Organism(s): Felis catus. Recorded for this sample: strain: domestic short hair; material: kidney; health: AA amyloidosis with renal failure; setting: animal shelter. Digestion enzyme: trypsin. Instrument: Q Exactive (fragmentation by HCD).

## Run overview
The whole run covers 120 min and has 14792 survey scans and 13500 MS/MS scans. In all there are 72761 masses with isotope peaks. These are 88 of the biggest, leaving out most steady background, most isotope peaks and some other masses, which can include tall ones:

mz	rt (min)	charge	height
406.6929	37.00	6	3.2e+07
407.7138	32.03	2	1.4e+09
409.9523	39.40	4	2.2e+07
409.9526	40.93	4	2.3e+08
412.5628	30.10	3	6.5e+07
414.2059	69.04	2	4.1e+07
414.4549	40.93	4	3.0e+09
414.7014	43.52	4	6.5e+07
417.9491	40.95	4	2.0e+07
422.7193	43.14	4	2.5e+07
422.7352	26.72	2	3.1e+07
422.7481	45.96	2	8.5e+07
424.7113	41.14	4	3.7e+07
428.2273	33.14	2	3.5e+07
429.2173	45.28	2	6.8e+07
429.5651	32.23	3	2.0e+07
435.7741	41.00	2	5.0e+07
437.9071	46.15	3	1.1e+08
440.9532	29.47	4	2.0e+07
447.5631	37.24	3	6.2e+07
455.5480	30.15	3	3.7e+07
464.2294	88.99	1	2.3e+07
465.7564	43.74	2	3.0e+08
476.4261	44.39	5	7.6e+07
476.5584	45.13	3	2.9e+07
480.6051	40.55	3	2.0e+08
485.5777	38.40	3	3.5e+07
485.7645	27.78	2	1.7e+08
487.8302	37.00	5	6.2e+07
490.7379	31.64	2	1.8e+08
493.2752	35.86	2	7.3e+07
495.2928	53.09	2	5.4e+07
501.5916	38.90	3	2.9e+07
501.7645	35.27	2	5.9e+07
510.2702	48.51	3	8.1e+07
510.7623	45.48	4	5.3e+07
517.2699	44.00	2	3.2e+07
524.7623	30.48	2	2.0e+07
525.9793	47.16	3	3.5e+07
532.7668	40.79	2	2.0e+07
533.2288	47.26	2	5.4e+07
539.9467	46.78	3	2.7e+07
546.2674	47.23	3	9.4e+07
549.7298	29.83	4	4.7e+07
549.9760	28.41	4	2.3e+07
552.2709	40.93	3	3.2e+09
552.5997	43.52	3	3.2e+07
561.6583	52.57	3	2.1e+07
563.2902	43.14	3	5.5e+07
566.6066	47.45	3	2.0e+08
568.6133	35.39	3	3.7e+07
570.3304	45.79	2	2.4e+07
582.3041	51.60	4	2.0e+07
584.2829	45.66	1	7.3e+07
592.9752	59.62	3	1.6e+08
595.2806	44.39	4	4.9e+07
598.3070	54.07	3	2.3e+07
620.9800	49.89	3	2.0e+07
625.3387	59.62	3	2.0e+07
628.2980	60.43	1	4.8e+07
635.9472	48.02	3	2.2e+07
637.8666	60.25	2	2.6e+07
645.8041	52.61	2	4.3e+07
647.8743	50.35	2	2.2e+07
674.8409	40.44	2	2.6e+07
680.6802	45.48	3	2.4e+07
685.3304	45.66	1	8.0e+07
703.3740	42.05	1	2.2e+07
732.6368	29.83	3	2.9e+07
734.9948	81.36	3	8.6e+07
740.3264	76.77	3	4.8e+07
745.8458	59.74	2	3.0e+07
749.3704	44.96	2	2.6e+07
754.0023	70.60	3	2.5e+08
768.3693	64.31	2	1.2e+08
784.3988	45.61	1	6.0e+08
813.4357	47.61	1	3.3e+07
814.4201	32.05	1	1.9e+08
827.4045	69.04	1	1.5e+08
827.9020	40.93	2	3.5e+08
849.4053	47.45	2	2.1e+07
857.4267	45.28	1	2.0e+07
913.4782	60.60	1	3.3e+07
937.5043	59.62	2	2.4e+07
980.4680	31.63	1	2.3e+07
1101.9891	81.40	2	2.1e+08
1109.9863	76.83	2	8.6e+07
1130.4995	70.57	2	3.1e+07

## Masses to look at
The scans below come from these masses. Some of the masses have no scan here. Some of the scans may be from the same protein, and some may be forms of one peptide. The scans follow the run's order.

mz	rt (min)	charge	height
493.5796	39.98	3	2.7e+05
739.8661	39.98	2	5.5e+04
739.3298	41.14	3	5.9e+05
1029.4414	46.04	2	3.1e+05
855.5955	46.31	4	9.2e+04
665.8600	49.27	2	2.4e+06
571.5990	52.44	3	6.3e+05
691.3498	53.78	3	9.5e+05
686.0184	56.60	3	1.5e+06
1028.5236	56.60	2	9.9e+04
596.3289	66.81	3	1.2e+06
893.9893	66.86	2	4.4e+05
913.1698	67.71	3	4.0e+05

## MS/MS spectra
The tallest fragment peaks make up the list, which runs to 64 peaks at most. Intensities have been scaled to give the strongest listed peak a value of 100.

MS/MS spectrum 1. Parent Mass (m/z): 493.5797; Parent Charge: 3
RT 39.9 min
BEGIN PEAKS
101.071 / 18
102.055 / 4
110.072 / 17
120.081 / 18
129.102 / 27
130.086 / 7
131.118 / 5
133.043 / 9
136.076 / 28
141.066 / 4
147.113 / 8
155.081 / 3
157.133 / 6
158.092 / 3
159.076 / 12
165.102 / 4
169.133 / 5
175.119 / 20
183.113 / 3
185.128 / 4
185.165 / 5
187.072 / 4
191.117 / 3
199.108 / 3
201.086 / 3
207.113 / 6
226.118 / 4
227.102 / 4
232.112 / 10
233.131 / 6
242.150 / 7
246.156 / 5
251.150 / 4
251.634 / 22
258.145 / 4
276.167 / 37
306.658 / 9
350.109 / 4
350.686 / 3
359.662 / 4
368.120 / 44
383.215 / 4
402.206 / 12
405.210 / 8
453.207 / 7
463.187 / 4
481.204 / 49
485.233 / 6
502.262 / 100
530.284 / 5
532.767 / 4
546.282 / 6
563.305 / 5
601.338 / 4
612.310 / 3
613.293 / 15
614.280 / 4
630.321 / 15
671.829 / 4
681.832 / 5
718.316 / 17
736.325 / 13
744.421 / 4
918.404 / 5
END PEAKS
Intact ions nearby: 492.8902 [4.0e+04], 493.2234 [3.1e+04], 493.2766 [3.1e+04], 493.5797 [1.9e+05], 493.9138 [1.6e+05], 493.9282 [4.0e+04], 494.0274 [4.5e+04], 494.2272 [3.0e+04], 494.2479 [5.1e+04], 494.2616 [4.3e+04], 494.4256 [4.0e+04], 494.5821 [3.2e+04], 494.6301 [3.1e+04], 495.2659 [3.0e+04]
Potential peptides: {"DDHIPGTLQPETR": "very high"}
From: Laminin subunit beta 2 (LAMB2, A0ABI8ASV9)
Fragment assignments:
BEGIN PEAKS
101.071 / 18 [Q immonium]
102.055 / 4 [E immonium]
110.072 / 17 [H immonium]
120.081 / 18 [?]
129.102 / 27 [?]
130.086 / 7 [?]
131.118 / 5 [?]
133.043 / 9 [?]
136.076 / 28 [?]
141.066 / 4 [int(GT-H2O)]
147.113 / 8 [?]
155.081 / 3 [int(PG)]
157.133 / 6 [?]
158.092 / 3 [y1-NH3]
159.076 / 12 [int(GT)]
165.102 / 4 [?]
169.133 / 5 [?]
175.119 / 20 [y1]
183.113 / 3 [?]
185.128 / 4 [?]
185.165 / 5 [?]
187.072 / 4 [?]
191.117 / 3 [?]
199.108 / 3 [int(PE-CO)]
201.086 / 3 [?]
207.113 / 6 [?]
226.118 / 4 [int(QP)]
227.102 / 4 [int(PE)]
232.112 / 10 [?]
233.131 / 6 [?]
242.150 / 7 [int(LQ)]
246.156 / 5 [?]
251.150 / 4 [int(HI)]
251.634 / 22 [y4^2]
258.145 / 4 [?]
276.167 / 37 [y2]
306.658 / 9 [y5-H2O^2]
350.109 / 4 [b3-H2O]
350.686 / 3 [?]
359.662 / 4 [b7-H2O^2]
368.120 / 44 [b3]
383.215 / 4 [?]
402.206 / 12 [?]
405.210 / 8 [y3]
453.207 / 7 [a4]
463.187 / 4 [?]
481.204 / 49 [b4]
485.233 / 6 [y4-NH3]
502.262 / 100 [y4]
530.284 / 5 [?]
532.767 / 4 [?]
546.282 / 6 [?]
563.305 / 5 [?]
601.338 / 4 [?]
612.310 / 3 [y5-H2O]
613.293 / 15 [y5-NH3]
614.280 / 4 [?]
630.321 / 15 [y5]
671.829 / 4 [?]
681.832 / 5 [?]
718.316 / 17 [b7-H2O]
736.325 / 13 [b7]
744.421 / 4 [?]
918.404 / 5 [?]
END PEAKS

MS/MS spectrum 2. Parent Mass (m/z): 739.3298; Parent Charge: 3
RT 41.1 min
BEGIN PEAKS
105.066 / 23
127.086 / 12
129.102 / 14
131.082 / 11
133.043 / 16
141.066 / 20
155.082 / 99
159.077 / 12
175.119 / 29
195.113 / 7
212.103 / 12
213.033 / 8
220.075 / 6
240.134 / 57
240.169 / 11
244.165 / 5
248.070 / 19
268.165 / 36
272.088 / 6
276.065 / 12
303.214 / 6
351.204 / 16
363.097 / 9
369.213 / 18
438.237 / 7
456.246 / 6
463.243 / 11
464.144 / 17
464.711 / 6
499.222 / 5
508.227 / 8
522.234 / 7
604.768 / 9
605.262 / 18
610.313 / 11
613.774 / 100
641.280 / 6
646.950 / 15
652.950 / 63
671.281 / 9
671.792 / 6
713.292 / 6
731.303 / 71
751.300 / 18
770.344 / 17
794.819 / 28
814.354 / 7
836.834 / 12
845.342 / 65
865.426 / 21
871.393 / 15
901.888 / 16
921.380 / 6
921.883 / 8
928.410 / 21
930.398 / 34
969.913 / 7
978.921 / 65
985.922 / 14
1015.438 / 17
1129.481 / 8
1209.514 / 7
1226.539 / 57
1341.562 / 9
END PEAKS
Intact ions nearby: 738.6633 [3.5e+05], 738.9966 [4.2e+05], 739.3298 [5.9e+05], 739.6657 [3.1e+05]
Potential peptides: {"GTVPGITSC(cam)DPNSGTC(cam)FC(cam)KR isolated at M+2": "very high"}
From: Laminin subunit beta 2 (LAMB2, A0ABI8ASV9)
Fragment assignments:
BEGIN PEAKS
105.066 / 23 [?]
127.086 / 12 [int(PG-CO)]
129.102 / 14 [?]
131.082 / 11 [a2]
133.043 / 16 [C(cam) immonium]
141.066 / 20 [b2-H2O]
155.082 / 99 [int(PG)]
159.077 / 12 [b2]
175.119 / 29 [y1]
195.113 / 7 [?]
212.103 / 12 [int(PN)]
213.033 / 8 [?]
220.075 / 6 [int(SC(cam)-CO)]
240.134 / 57 [b3-H2O]
240.169 / 11 [?]
244.165 / 5 [?]
248.070 / 19 [int(SC(cam))]
268.165 / 36 [int(PGI)]
272.088 / 6 [?]
276.065 / 12 [int(C(cam)D)]
303.214 / 6 [y2]
351.204 / 16 [?]
363.097 / 9 [int(SC(cam)D)]
369.213 / 18 [int(PGIT)]
438.237 / 7 [?]
456.246 / 6 [int(PGITS)]
463.243 / 11 [y3]
464.144 / 17 [int(TSC(cam)D)]
464.711 / 6 [y7^2]
499.222 / 5 [y8-H2O^2]
508.227 / 8 [y8^2]
522.234 / 7 [?]
604.768 / 9 [y10-H2O^2]
605.262 / 18 [y10-NH3^2]
610.313 / 11 [y4]
613.774 / 100 [y10^2]
641.280 / 6 [?]
646.950 / 15 [?]
652.950 / 63 [y17^3]
671.281 / 9 [y11^2]
671.792 / 6 [?]
713.292 / 6 [?]
731.303 / 71 [?]
751.300 / 18 [y12^2]
770.344 / 17 [y5]
794.819 / 28 [y13^2]
814.354 / 7 [?]
836.834 / 12 [y14-NH3^2]
845.342 / 65 [y14^2]
865.426 / 21 [?]
871.393 / 15 [y6]
901.888 / 16 [y15^2]
921.380 / 6 [y16-H2O^2]
921.883 / 8 [y16-NH3^2]
928.410 / 21 [y7]
930.398 / 34 [y16^2]
969.913 / 7 [y17-H2O^2]
978.921 / 65 [y17^2]
985.922 / 14 [?]
1015.438 / 17 [y8]
1129.481 / 8 [y9]
1209.514 / 7 [y10-NH3]
1226.539 / 57 [y10]
1341.562 / 9 [y11]
END PEAKS

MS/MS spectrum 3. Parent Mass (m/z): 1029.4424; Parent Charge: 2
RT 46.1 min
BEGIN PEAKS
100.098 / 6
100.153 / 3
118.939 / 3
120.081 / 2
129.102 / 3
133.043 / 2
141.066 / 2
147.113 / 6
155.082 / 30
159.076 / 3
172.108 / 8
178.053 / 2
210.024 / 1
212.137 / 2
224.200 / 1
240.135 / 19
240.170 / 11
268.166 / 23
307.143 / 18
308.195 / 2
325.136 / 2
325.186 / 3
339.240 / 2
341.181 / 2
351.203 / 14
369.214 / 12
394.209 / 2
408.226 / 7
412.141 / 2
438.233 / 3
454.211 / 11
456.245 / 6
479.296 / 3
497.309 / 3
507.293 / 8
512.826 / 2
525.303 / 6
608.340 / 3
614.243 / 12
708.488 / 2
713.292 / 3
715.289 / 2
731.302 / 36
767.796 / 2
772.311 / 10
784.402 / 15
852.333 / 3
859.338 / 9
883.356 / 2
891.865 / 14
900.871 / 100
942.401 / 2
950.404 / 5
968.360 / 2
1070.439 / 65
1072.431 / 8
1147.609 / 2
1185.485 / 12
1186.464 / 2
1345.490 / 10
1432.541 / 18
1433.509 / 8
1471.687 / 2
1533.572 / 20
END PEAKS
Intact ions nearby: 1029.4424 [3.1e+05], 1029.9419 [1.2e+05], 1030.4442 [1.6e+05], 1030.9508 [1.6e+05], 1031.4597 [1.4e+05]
Potential peptides: {"GTVPGITSC(cam)DPNSGTC(cam)FC(cam)K": "very high"}
From: Laminin subunit beta 2 (LAMB2, A0ABI8ASV9)
Fragment assignments:
BEGIN PEAKS
100.098 / 6 [?]
100.153 / 3 [?]
118.939 / 3 [?]
120.081 / 2 [F immonium]
129.102 / 3 [y1-H2O]
133.043 / 2 [C(cam) immonium]
141.066 / 2 [b2-H2O]
147.113 / 6 [y1]
155.082 / 30 [int(PG)]
159.076 / 3 [b2]
172.108 / 8 [?]
178.053 / 2 [?]
210.024 / 1 [?]
212.137 / 2 [?]
224.200 / 1 [?]
240.135 / 19 [b3-H2O]
240.170 / 11 [?]
268.166 / 23 [int(PGI)]
307.143 / 18 [y2]
308.195 / 2 [?]
325.136 / 2 [?]
325.186 / 3 [?]
339.240 / 2 [?]
341.181 / 2 [?]
351.203 / 14 [?]
369.214 / 12 [int(PGIT)]
394.209 / 2 [b5-H2O]
408.226 / 7 [?]
412.141 / 2 [?]
438.233 / 3 [?]
454.211 / 11 [y3]
456.245 / 6 [int(PGITS)]
479.296 / 3 [?]
497.309 / 3 [a6]
507.293 / 8 [b6-H2O]
512.826 / 2 [?]
525.303 / 6 [b6]
608.340 / 3 [b7-H2O]
614.243 / 12 [y4]
708.488 / 2 [?]
713.292 / 3 [?]
715.289 / 2 [y5]
731.302 / 36 [?]
767.796 / 2 [?]
772.311 / 10 [y6]
784.402 / 15 [?]
852.333 / 3 [?]
859.338 / 9 [y7]
883.356 / 2 [?]
891.865 / 14 [y16-H2O^2]
900.871 / 100 [y16^2]
942.401 / 2 [?]
950.404 / 5 [y17^2]
968.360 / 2 [?]
1070.439 / 65 [y9]
1072.431 / 8 [?]
1147.609 / 2 [?]
1185.485 / 12 [?]
1186.464 / 2 [?]
1345.490 / 10 [y11]
1432.541 / 18 [?]
1433.509 / 8 [?]
1471.687 / 2 [?]
1533.572 / 20 [y13]
END PEAKS

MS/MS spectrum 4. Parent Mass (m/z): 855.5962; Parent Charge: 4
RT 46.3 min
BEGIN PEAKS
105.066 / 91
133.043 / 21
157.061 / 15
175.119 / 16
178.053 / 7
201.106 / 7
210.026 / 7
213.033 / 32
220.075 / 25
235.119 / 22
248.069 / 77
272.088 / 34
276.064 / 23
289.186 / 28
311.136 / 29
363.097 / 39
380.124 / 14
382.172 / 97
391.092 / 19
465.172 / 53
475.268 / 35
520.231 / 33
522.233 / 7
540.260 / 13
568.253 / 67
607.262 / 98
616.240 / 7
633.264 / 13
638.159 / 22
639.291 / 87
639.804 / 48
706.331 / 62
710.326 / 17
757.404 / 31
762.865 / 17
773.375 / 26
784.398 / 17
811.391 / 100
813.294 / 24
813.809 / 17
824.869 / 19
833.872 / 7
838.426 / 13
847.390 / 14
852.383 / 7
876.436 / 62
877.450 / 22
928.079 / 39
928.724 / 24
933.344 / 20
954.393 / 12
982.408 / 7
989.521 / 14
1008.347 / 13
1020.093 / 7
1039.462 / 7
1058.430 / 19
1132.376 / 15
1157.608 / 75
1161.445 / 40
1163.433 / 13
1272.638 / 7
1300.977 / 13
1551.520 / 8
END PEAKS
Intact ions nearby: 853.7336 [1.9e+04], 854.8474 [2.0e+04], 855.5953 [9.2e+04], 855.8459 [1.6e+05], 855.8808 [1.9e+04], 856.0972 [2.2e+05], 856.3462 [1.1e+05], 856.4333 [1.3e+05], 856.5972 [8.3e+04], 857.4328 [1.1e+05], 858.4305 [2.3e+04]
Potential peptides: {"SC(cam)DC(cam)DPMGSQDGGRC(cam)DPHDDPALGLVSGQC(cam)R": "high"}
From: Laminin subunit beta 2 (LAMB2, A0ABI8ASV9)
Fragment assignments:
BEGIN PEAKS
105.066 / 91 [?]
133.043 / 21 [C(cam) immonium]
157.061 / 15 [?]
175.119 / 16 [y1]
178.053 / 7 [?]
201.106 / 7 [?]
210.026 / 7 [?]
213.033 / 32 [?]
220.075 / 25 [a2]
235.119 / 22 [?]
248.069 / 77 [b2]
272.088 / 34 [?]
276.064 / 23 [?]
289.186 / 28 [?]
311.136 / 29 [?]
363.097 / 39 [b3]
380.124 / 14 [?]
382.172 / 97 [?]
391.092 / 19 [int(DC(cam)D)]
465.172 / 53 [int(DPHD)]
475.268 / 35 [?]
520.231 / 33 [y4]
522.233 / 7 [?]
540.260 / 13 [?]
568.253 / 67 [?]
607.262 / 98 [y5]
616.240 / 7 [int(PMGSQD)]
633.264 / 13 [int(PHDDPA)]
638.159 / 22 [b5]
639.291 / 87 [?]
639.804 / 48 [?]
706.331 / 62 [y6]
710.326 / 17 [?]
757.404 / 31 [?]
762.865 / 17 [y14^2]
773.375 / 26 [?]
784.398 / 17 [?]
811.391 / 100 [y15^2]
813.294 / 24 [?]
813.809 / 17 [?]
824.869 / 19 [?]
833.872 / 7 [?]
838.426 / 13 [?]
847.390 / 14 [?]
852.383 / 7 [?]
876.436 / 62 [y8]
877.450 / 22 [?]
928.079 / 39 [y26^3]
928.724 / 24 [?]
933.344 / 20 [?]
954.393 / 12 [?]
982.408 / 7 [?]
989.521 / 14 [y9]
1008.347 / 13 [b18-NH3^2]
1020.093 / 7 [?]
1039.462 / 7 [?]
1058.430 / 19 [?]
1132.376 / 15 [?]
1157.608 / 75 [y11]
1161.445 / 40 [?]
1163.433 / 13 [?]
1272.638 / 7 [y12]
1300.977 / 13 [b24^2]
1551.520 / 8 [?]
END PEAKS

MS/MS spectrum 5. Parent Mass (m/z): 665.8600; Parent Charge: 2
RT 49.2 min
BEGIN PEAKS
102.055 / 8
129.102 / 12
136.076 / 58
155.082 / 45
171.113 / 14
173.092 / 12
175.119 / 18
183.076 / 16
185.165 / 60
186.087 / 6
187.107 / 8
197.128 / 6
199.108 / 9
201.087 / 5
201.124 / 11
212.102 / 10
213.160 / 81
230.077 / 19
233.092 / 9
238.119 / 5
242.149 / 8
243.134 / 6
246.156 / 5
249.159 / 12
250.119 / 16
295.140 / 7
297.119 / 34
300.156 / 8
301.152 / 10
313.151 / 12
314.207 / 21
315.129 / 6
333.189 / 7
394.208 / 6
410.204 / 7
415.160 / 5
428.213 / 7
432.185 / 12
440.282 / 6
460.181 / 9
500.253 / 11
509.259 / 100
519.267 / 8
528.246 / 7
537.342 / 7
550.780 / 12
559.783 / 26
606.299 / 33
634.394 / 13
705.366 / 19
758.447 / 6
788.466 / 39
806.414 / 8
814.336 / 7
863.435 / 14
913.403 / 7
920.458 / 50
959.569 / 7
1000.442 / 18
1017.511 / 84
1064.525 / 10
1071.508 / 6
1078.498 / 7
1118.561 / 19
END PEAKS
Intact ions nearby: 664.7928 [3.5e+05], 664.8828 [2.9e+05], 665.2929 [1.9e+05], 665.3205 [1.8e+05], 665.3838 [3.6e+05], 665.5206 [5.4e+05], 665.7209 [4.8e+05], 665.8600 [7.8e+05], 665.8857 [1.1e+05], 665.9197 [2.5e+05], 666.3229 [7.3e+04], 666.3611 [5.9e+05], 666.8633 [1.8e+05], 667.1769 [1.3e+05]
Potential peptides: {"LVTPGGTVSWTGR": "very high"}
From: Laminin subunit beta 2 (LAMB2, A0ABI8ASV9)
Fragment assignments:
BEGIN PEAKS
102.055 / 8 [?]
129.102 / 12 [?]
136.076 / 58 [?]
155.082 / 45 [int(PG)]
171.113 / 14 [int(TP-CO)]
173.092 / 12 [?]
175.119 / 18 [y1]
183.076 / 16 [?]
185.165 / 60 [a2]
186.087 / 6 [?]
187.107 / 8 [int(VS)]
197.128 / 6 [?]
199.108 / 9 [int(TP)]
201.087 / 5 [?]
201.124 / 11 [int(VT)]
212.102 / 10 [int(PGG)]
213.160 / 81 [b2]
230.077 / 19 [?]
233.092 / 9 [?]
238.119 / 5 [?]
242.149 / 8 [?]
243.134 / 6 [?]
246.156 / 5 [?]
249.159 / 12 [?]
250.119 / 16 [?]
295.140 / 7 [?]
297.119 / 34 [?]
300.156 / 8 [?]
301.152 / 10 [?]
313.151 / 12 [int(TPGG)]
314.207 / 21 [b3]
315.129 / 6 [?]
333.189 / 7 [y3]
394.208 / 6 [?]
410.204 / 7 [?]
415.160 / 5 [?]
428.213 / 7 [?]
432.185 / 12 [int(SWTG)]
440.282 / 6 [?]
460.181 / 9 [?]
500.253 / 11 [y10-H2O^2]
509.259 / 100 [y10^2]
519.267 / 8 [y4]
528.246 / 7 [?]
537.342 / 7 [?]
550.780 / 12 [y11-H2O^2]
559.783 / 26 [y11^2]
606.299 / 33 [y5]
634.394 / 13 [?]
705.366 / 19 [y6]
758.447 / 6 [?]
788.466 / 39 [?]
806.414 / 8 [y7]
814.336 / 7 [?]
863.435 / 14 [y8]
913.403 / 7 [?]
920.458 / 50 [y9]
959.569 / 7 [?]
1000.442 / 18 [?]
1017.511 / 84 [y10]
1064.525 / 10 [?]
1071.508 / 6 [?]
1078.498 / 7 [?]
1118.561 / 19 [y11]
END PEAKS

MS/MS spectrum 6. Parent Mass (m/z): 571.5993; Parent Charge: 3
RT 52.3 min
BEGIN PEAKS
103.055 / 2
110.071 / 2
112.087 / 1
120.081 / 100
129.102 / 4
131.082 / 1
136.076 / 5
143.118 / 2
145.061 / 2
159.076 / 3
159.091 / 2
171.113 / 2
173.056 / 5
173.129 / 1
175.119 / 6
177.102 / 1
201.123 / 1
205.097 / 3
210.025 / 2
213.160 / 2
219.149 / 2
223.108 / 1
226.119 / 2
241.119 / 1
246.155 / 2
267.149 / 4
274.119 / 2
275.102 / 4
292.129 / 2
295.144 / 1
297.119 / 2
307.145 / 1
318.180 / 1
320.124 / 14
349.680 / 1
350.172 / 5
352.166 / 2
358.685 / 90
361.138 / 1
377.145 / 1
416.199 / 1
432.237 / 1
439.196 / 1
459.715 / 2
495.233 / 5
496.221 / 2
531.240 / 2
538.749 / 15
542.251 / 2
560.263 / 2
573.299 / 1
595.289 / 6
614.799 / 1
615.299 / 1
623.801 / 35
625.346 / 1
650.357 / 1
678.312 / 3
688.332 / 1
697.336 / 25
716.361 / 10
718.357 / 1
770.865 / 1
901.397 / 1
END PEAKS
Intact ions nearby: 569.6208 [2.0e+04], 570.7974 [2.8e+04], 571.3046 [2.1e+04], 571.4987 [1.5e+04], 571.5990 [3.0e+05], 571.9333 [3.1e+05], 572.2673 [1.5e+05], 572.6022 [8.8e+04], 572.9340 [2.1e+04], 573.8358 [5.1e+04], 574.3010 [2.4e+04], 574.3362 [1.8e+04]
Potential peptides: {"DGFFGLSASDPAGC(cam)RR": "very high"}
From: Laminin subunit beta 2 (LAMB2, A0ABI8ASV9)
Fragment assignments:
BEGIN PEAKS
103.055 / 2 [?]
110.071 / 2 [?]
112.087 / 1 [R-NH3 immonium]
120.081 / 100 [F immonium]
129.102 / 4 [?]
131.082 / 1 [int(SA-CO)]
136.076 / 5 [?]
143.118 / 2 [int(GL-CO)]
145.061 / 2 [a2]
159.076 / 3 [int(SA)]
159.091 / 2 [?]
171.113 / 2 [int(GL)]
173.056 / 5 [b2]
173.129 / 1 [int(LS-CO)]
175.119 / 6 [y1]
177.102 / 1 [int(GF-CO)]
201.123 / 1 [int(LS)]
205.097 / 3 [int(GF)]
210.025 / 2 [?]
213.160 / 2 [?]
219.149 / 2 [?]
223.108 / 1 [?]
226.119 / 2 [int(PAG)]
241.119 / 1 [?]
246.155 / 2 [?]
267.149 / 4 [int(FF-CO)]
274.119 / 2 [?]
275.102 / 4 [?]
292.129 / 2 [a3]
295.144 / 1 [int(FF)]
297.119 / 2 [?]
307.145 / 1 [?]
318.180 / 1 [int(FGL)]
320.124 / 14 [b3]
349.680 / 1 [?]
350.172 / 5 [y6-NH3^2]
352.166 / 2 [int(GFF)]
358.685 / 90 [y6^2]
361.138 / 1 [int(SASD)]
377.145 / 1 [?]
416.199 / 1 [y7^2]
432.237 / 1 [?]
439.196 / 1 [?]
459.715 / 2 [y8^2]
495.233 / 5 [y9^2]
496.221 / 2 [?]
531.240 / 2 [y4-NH3]
538.749 / 15 [y10^2]
542.251 / 2 [int(PAGC(cam)R)]
560.263 / 2 [?]
573.299 / 1 [?]
595.289 / 6 [y11^2]
614.799 / 1 [y12-H2O^2]
615.299 / 1 [y12-H2O^2+i]
623.801 / 35 [y12^2]
625.346 / 1 [?]
650.357 / 1 [?]
678.312 / 3 [?]
688.332 / 1 [y13-H2O^2]
697.336 / 25 [y13^2]
716.361 / 10 [y6]
718.357 / 1 [?]
770.865 / 1 [y14^2]
901.397 / 1 [y8-NH3]
END PEAKS

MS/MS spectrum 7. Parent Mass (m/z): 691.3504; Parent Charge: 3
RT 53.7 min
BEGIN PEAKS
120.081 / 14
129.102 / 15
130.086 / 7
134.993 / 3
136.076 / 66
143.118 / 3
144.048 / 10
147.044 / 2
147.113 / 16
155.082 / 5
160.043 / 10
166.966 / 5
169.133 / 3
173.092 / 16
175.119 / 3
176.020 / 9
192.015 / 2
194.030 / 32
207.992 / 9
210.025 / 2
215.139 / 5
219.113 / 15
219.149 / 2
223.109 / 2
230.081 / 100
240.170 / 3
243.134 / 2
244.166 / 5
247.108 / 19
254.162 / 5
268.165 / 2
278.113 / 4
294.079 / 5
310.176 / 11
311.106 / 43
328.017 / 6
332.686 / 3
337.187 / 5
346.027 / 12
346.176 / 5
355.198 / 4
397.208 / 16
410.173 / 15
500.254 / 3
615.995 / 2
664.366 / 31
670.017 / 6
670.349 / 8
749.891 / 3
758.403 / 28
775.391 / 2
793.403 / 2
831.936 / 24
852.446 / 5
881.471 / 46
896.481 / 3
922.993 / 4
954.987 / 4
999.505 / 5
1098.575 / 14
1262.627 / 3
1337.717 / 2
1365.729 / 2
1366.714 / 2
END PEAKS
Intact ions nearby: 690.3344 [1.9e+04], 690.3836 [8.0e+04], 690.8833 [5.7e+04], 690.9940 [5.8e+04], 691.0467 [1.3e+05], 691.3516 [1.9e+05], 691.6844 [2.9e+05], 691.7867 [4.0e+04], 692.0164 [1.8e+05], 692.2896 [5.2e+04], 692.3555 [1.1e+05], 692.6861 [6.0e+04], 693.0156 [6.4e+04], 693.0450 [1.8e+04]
Potential peptides: {"YM(ox)VFPRPVC(cam)LEPGISYK": "very high"}
From: Laminin subunit beta 2 (LAMB2, A0ABI8ASV9)
Fragment assignments:
BEGIN PEAKS
120.081 / 14 [F immonium]
129.102 / 15 [y1-H2O]
130.086 / 7 [y1-NH3]
134.993 / 3 [?]
136.076 / 66 [Y immonium]
143.118 / 3 [?]
144.048 / 10 [?]
147.044 / 2 [?]
147.113 / 16 [y1]
155.082 / 5 [int(PG)]
160.043 / 10 [?]
166.966 / 5 [?]
169.133 / 3 [?]
173.092 / 16 [?]
175.119 / 3 [?]
176.020 / 9 [?]
192.015 / 2 [?]
194.030 / 32 [?]
207.992 / 9 [?]
210.025 / 2 [?]
215.139 / 5 [int(LE-CO)]
219.113 / 15 [?]
219.149 / 2 [?]
223.109 / 2 [?]
230.081 / 100 [?]
240.170 / 3 [?]
243.134 / 2 [int(LE)]
244.166 / 5 [?]
247.108 / 19 [b2-CH4SO]
254.162 / 5 [int(PR)]
268.165 / 2 [int(PGI)]
278.113 / 4 [?]
294.079 / 5 [?]
310.176 / 11 [y2]
311.106 / 43 [b2]
328.017 / 6 [?]
332.686 / 3 [y6^2]
337.187 / 5 [?]
346.027 / 12 [?]
346.176 / 5 [b3-CH4SO]
355.198 / 4 [int(PGIS)]
397.208 / 16 [y3]
410.173 / 15 [b3]
500.254 / 3 [?]
615.995 / 2 [?]
664.366 / 31 [y6]
670.017 / 6 [prec-CH4SO^3]
670.349 / 8 [prec-CH4SO^3+i]
749.891 / 3 [y13-NH3^2]
758.403 / 28 [y13^2]
775.391 / 2 [y7-H2O]
793.403 / 2 [y7]
831.936 / 24 [y14^2]
852.446 / 5 [?]
881.471 / 46 [y15^2]
896.481 / 3 [?]
922.993 / 4 [y16-CH4SO^2]
954.987 / 4 [y16^2]
999.505 / 5 [?]
1098.575 / 14 [?]
1262.627 / 3 [?]
1337.717 / 2 [?]
1365.729 / 2 [?]
1366.714 / 2 [?]
END PEAKS

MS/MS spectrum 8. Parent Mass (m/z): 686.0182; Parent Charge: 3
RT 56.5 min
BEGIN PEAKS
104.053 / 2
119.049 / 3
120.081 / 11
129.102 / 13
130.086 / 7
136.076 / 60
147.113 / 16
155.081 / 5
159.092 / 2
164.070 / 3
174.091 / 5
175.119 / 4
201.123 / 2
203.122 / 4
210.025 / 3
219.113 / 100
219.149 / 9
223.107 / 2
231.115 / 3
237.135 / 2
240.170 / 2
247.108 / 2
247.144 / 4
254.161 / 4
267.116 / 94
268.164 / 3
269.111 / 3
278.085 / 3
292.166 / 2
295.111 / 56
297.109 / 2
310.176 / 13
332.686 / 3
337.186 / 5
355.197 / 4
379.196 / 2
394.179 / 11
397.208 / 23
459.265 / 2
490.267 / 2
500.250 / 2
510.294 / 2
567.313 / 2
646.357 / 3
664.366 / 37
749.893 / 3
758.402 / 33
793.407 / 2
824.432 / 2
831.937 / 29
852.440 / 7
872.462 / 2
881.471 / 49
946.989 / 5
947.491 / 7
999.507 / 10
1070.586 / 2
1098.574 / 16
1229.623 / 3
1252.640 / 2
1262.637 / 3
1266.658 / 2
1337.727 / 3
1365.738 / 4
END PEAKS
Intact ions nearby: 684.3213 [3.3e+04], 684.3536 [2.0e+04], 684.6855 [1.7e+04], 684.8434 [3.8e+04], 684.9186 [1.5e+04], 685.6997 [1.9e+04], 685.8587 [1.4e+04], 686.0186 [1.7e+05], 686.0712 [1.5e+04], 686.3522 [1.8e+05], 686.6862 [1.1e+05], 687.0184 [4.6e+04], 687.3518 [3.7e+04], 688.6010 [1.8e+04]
Relative to scan 7, this peptide measures about 16.00 Da lighter. The peaks in common include scan 7's y2, y3, y6, y6^2, y7, y13^2, y14^2 and y15^2. Shifted by that mass, divided by the ion's charge: scan 7's b2 to 295.111, b3 to 394.179, y16^2 to 946.989.
Potential peptides: {"YMVFPRPVC(cam)LEPGISYK": "very high"}
From: Laminin subunit beta 2 (LAMB2, A0ABI8ASV9)
Fragment assignments:
BEGIN PEAKS
104.053 / 2 [M immonium]
119.049 / 3 [?]
120.081 / 11 [F immonium]
129.102 / 13 [y1-H2O]
130.086 / 7 [y1-NH3]
136.076 / 60 [Y immonium]
147.113 / 16 [y1]
155.081 / 5 [int(PG)]
159.092 / 2 [?]
164.070 / 3 [?]
174.091 / 5 [?]
175.119 / 4 [?]
201.123 / 2 [int(IS)]
203.122 / 4 [int(MV-CO)]
210.025 / 3 [?]
219.113 / 100 [?]
219.149 / 9 [int(VF-CO)]
223.107 / 2 [?]
231.115 / 3 [int(MV)]
237.135 / 2 [?]
240.170 / 2 [?]
247.108 / 2 [?]
247.144 / 4 [int(VF)]
254.161 / 4 [int(PR)]
267.116 / 94 [a2]
268.164 / 3 [int(PGI)]
269.111 / 3 [?]
278.085 / 3 [?]
292.166 / 2 [y2-H2O]
295.111 / 56 [b2]
297.109 / 2 [?]
310.176 / 13 [y2]
332.686 / 3 [y6^2]
337.186 / 5 [?]
355.197 / 4 [int(PGIS)]
379.196 / 2 [y3-H2O]
394.179 / 11 [b3]
397.208 / 23 [y3]
459.265 / 2 [?]
490.267 / 2 [?]
500.250 / 2 [?]
510.294 / 2 [y4]
567.313 / 2 [y5]
646.357 / 3 [y6-H2O]
664.366 / 37 [y6]
749.893 / 3 [y13-NH3^2]
758.402 / 33 [y13^2]
793.407 / 2 [y7]
824.432 / 2 [?]
831.937 / 29 [y14^2]
852.440 / 7 [?]
872.462 / 2 [y15-H2O^2]
881.471 / 49 [y15^2]
946.989 / 5 [y16^2]
947.491 / 7 [y16^2+i]
999.507 / 10 [?]
1070.586 / 2 [?]
1098.574 / 16 [?]
1229.623 / 3 [?]
1252.640 / 2 [?]
1262.637 / 3 [y11]
1266.658 / 2 [?]
1337.727 / 3 [?]
1365.738 / 4 [?]
END PEAKS

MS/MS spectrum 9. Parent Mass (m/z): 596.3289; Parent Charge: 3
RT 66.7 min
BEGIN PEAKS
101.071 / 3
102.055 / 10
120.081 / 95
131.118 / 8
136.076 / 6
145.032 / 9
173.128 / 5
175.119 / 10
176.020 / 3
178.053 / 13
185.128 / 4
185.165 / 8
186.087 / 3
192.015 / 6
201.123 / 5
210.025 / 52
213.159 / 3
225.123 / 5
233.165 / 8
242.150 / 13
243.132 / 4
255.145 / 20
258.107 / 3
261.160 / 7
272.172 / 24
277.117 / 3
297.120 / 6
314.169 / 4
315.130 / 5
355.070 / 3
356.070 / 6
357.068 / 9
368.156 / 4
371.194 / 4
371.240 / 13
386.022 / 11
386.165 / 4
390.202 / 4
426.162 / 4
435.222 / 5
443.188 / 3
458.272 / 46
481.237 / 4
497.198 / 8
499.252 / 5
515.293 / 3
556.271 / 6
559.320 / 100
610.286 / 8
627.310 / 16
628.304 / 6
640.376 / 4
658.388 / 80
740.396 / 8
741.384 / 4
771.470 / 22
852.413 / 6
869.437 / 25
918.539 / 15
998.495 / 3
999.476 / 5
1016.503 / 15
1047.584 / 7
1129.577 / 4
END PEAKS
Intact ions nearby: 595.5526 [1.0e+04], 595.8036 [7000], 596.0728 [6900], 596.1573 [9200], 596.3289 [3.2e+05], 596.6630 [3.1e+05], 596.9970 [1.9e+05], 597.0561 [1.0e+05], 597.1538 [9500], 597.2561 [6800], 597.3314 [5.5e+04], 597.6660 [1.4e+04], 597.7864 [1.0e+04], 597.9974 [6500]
Potential peptides: {"LQEGQALEFLVTSVPR": "very high"}
From: Laminin subunit beta 2 (LAMB2, A0ABI8ASV9)
Fragment assignments:
BEGIN PEAKS
101.071 / 3 [Q immonium]
102.055 / 10 [E immonium]
120.081 / 95 [F immonium]
131.118 / 8 [?]
136.076 / 6 [?]
145.032 / 9 [?]
173.128 / 5 [int(VT-CO)]
175.119 / 10 [y1]
176.020 / 3 [?]
178.053 / 13 [?]
185.128 / 4 [int(AL)]
185.165 / 8 [int(LV-CO)]
186.087 / 3 [int(GQ)]
192.015 / 6 [?]
201.123 / 5 [int(VT)]
210.025 / 52 [?]
213.159 / 3 [int(LV)]
225.123 / 5 [b2-NH3]
233.165 / 8 [int(FL-CO)]
242.150 / 13 [b2]
243.132 / 4 [int(LE)]
255.145 / 20 [y2-NH3]
258.107 / 3 [int(QE)]
261.160 / 7 [int(FL)]
272.172 / 24 [y2]
277.117 / 3 [int(EF)]
297.120 / 6 [int(QEG-H2O)]
314.169 / 4 [int(ALE)]
315.130 / 5 [int(QEG)]
355.070 / 3 [?]
356.070 / 6 [?]
357.068 / 9 [?]
368.156 / 4 [?]
371.194 / 4 [b3]
371.240 / 13 [y3]
386.022 / 11 [?]
386.165 / 4 [int(EGQA)]
390.202 / 4 [int(LEF)]
426.162 / 4 [?]
435.222 / 5 [?]
443.188 / 3 [int(QEGQ)]
458.272 / 46 [y4]
481.237 / 4 [?]
497.198 / 8 [?]
499.252 / 5 [?]
515.293 / 3 [y9-H2O^2]
556.271 / 6 [b5]
559.320 / 100 [y5]
610.286 / 8 [b6-NH3]
627.310 / 16 [b6]
628.304 / 6 [?]
640.376 / 4 [y6-H2O]
658.388 / 80 [y6]
740.396 / 8 [b7]
741.384 / 4 [?]
771.470 / 22 [y7]
852.413 / 6 [b8-NH3]
869.437 / 25 [b8]
918.539 / 15 [y8]
998.495 / 3 [b9-H2O]
999.476 / 5 [b9-NH3]
1016.503 / 15 [b9]
1047.584 / 7 [y9]
1129.577 / 4 [?]
END PEAKS

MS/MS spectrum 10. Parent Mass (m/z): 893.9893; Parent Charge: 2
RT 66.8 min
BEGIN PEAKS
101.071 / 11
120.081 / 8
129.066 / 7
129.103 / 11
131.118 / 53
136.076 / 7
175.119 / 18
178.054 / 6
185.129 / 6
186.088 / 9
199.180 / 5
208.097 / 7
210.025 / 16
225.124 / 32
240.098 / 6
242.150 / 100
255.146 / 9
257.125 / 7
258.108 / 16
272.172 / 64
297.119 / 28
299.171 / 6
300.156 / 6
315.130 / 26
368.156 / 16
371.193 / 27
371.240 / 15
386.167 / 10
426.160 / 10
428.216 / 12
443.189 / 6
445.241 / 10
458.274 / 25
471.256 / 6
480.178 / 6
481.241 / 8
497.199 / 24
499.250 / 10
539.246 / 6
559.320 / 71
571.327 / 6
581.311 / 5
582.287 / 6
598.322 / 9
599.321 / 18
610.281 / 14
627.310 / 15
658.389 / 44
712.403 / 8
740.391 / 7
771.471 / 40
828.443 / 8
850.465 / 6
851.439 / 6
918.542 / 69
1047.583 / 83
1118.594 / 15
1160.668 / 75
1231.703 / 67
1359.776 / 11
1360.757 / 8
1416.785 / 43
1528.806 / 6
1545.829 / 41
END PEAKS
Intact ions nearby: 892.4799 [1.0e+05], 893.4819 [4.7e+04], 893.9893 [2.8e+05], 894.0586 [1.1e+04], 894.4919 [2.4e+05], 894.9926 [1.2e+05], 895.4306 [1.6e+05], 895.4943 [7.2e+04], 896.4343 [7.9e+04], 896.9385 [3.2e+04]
Same neutral mass as scan 9, at another charge and at about the same time. Shared peaks include scan 9's y2, y3, y4, y5, y6, y7, y8 and y9.
Potential peptides: {"LQEGQALEFLVTSVPR": "very high"}
From: Laminin subunit beta 2 (LAMB2, A0ABI8ASV9)
Fragment assignments:
BEGIN PEAKS
101.071 / 11 [Q immonium]
120.081 / 8 [F immonium]
129.066 / 7 [?]
129.103 / 11 [?]
131.118 / 53 [?]
136.076 / 7 [?]
175.119 / 18 [y1]
178.054 / 6 [?]
185.129 / 6 [int(AL)]
186.088 / 9 [int(GQ)]
199.180 / 5 [?]
208.097 / 7 [?]
210.025 / 16 [?]
225.124 / 32 [b2-NH3]
240.098 / 6 [int(QE-H2O)]
242.150 / 100 [b2]
255.146 / 9 [y2-NH3]
257.125 / 7 [int(GQA)]
258.108 / 16 [int(QE)]
272.172 / 64 [y2]
297.119 / 28 [int(QEG-H2O)]
299.171 / 6 [?]
300.156 / 6 [?]
315.130 / 26 [int(QEG)]
368.156 / 16 [?]
371.193 / 27 [b3]
371.240 / 15 [y3]
386.167 / 10 [int(EGQA)]
426.160 / 10 [?]
428.216 / 12 [b4]
443.189 / 6 [int(QEGQ)]
445.241 / 10 [?]
458.274 / 25 [y4]
471.256 / 6 [?]
480.178 / 6 [?]
481.241 / 8 [?]
497.199 / 24 [?]
499.250 / 10 [?]
539.246 / 6 [b5-NH3]
559.320 / 71 [y5]
571.327 / 6 [?]
581.311 / 5 [?]
582.287 / 6 [?]
598.322 / 9 [?]
599.321 / 18 [?]
610.281 / 14 [b6-NH3]
627.310 / 15 [b6]
658.389 / 44 [y6]
712.403 / 8 [a7]
740.391 / 7 [b7]
771.471 / 40 [y7]
828.443 / 8 [y15-H2O^2]
850.465 / 6 [?]
851.439 / 6 [?]
918.542 / 69 [y8]
1047.583 / 83 [y9]
1118.594 / 15 [?]
1160.668 / 75 [y10]
1231.703 / 67 [y11]
1359.776 / 11 [y12]
1360.757 / 8 [?]
1416.785 / 43 [y13]
1528.806 / 6 [y14-NH3]
1545.829 / 41 [y14]
END PEAKS

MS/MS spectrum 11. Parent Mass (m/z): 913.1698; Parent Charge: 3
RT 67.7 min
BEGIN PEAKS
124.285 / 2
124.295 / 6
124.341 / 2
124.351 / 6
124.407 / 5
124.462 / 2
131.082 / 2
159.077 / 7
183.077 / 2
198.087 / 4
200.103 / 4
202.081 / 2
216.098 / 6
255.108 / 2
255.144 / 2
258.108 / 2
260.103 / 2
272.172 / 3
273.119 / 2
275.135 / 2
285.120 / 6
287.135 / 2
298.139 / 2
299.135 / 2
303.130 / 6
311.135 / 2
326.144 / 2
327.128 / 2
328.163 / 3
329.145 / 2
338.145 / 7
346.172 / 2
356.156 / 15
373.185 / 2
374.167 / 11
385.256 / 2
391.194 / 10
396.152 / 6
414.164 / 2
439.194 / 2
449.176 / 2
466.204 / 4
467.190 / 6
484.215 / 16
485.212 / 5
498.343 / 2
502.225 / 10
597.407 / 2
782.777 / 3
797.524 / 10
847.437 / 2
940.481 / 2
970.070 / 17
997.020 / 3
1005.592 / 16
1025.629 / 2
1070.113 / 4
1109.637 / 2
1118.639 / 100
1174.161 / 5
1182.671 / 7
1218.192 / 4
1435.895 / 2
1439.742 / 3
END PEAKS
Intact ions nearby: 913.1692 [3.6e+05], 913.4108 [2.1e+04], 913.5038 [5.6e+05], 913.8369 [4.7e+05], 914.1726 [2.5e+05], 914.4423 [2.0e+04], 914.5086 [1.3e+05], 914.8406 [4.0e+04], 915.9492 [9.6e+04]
Potential peptides: {"TGGSAQPEAPYSRPSLLIDSLVLLPR": "very high"}
From: Laminin subunit beta 2 (LAMB2, A0ABI8ASV9)
Fragment assignments:
BEGIN PEAKS
124.285 / 2 [?]
124.295 / 6 [?]
124.341 / 2 [?]
124.351 / 6 [?]
124.407 / 5 [?]
124.462 / 2 [?]
131.082 / 2 [a2]
159.077 / 7 [b2]
183.077 / 2 [?]
198.087 / 4 [b3-H2O]
200.103 / 4 [int(AQ)]
202.081 / 2 [int(GGS)]
216.098 / 6 [b3]
255.108 / 2 [?]
255.144 / 2 [y2-NH3]
258.108 / 2 [?]
260.103 / 2 [?]
272.172 / 3 [y2]
273.119 / 2 [int(GGSA)]
275.135 / 2 [a4]
285.120 / 6 [b4-H2O]
287.135 / 2 [int(SAQ)]
298.139 / 2 [int(PEA)]
299.135 / 2 [?]
303.130 / 6 [b4]
311.135 / 2 [?]
326.144 / 2 [?]
327.128 / 2 [?]
328.163 / 3 [?]
329.145 / 2 [?]
338.145 / 7 [?]
346.172 / 2 [a5]
356.156 / 15 [b5-H2O]
373.185 / 2 [?]
374.167 / 11 [b5]
385.256 / 2 [y3]
391.194 / 10 [?]
396.152 / 6 [?]
414.164 / 2 [?]
439.194 / 2 [?]
449.176 / 2 [?]
466.204 / 4 [?]
467.190 / 6 [?]
484.215 / 16 [b6-H2O]
485.212 / 5 [?]
498.343 / 2 [y4]
502.225 / 10 [b6]
597.407 / 2 [y5]
782.777 / 3 [?]
797.524 / 10 [y7]
847.437 / 2 [?]
940.481 / 2 [?]
970.070 / 17 [y17^2]
997.020 / 3 [?]
1005.592 / 16 [y18^2]
1025.629 / 2 [y9]
1070.113 / 4 [y19^2]
1109.637 / 2 [y20-H2O^2]
1118.639 / 100 [y20^2]
1174.161 / 5 [y21-NH3^2]
1182.671 / 7 [y21^2]
1218.192 / 4 [y22^2]
1435.895 / 2 [y13]
1439.742 / 3 [?]
END PEAKS

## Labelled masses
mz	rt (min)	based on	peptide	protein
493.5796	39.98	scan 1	DDHIPGTLQPETR	LAMB2
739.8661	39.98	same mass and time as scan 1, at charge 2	DDHIPGTLQPETR	LAMB2
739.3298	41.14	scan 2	GTVPGITSC(cam)DPNSGTC(cam)FC(cam)KR isolated at M+2	LAMB2
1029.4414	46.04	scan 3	GTVPGITSC(cam)DPNSGTC(cam)FC(cam)K	LAMB2
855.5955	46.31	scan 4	SC(cam)DC(cam)DPMGSQDGGRC(cam)DPHDDPALGLVSGQC(cam)R	LAMB2
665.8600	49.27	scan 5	LVTPGGTVSWTGR	LAMB2
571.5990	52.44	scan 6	DGFFGLSASDPAGC(cam)RR	LAMB2
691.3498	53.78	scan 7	YM(ox)VFPRPVC(cam)LEPGISYK	LAMB2
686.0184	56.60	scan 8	YMVFPRPVC(cam)LEPGISYK	LAMB2
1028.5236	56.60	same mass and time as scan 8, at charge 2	YMVFPRPVC(cam)LEPGISYK	LAMB2
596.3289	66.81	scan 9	LQEGQALEFLVTSVPR	LAMB2
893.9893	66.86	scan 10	LQEGQALEFLVTSVPR	LAMB2
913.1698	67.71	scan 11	TGGSAQPEAPYSRPSLLIDSLVLLPR	LAMB2

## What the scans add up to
- Scans 1, 2, 3, 4, 5, 6, 7, 8, 9, 10 and 11: 9 peptides of Laminin subunit beta 2 (LAMB2, A0ABI8ASV9). These scans cover residues 412-442, 457-472, 479-498, 588-600, 605-620, 664-693 and 701-726 of its 1801 residues.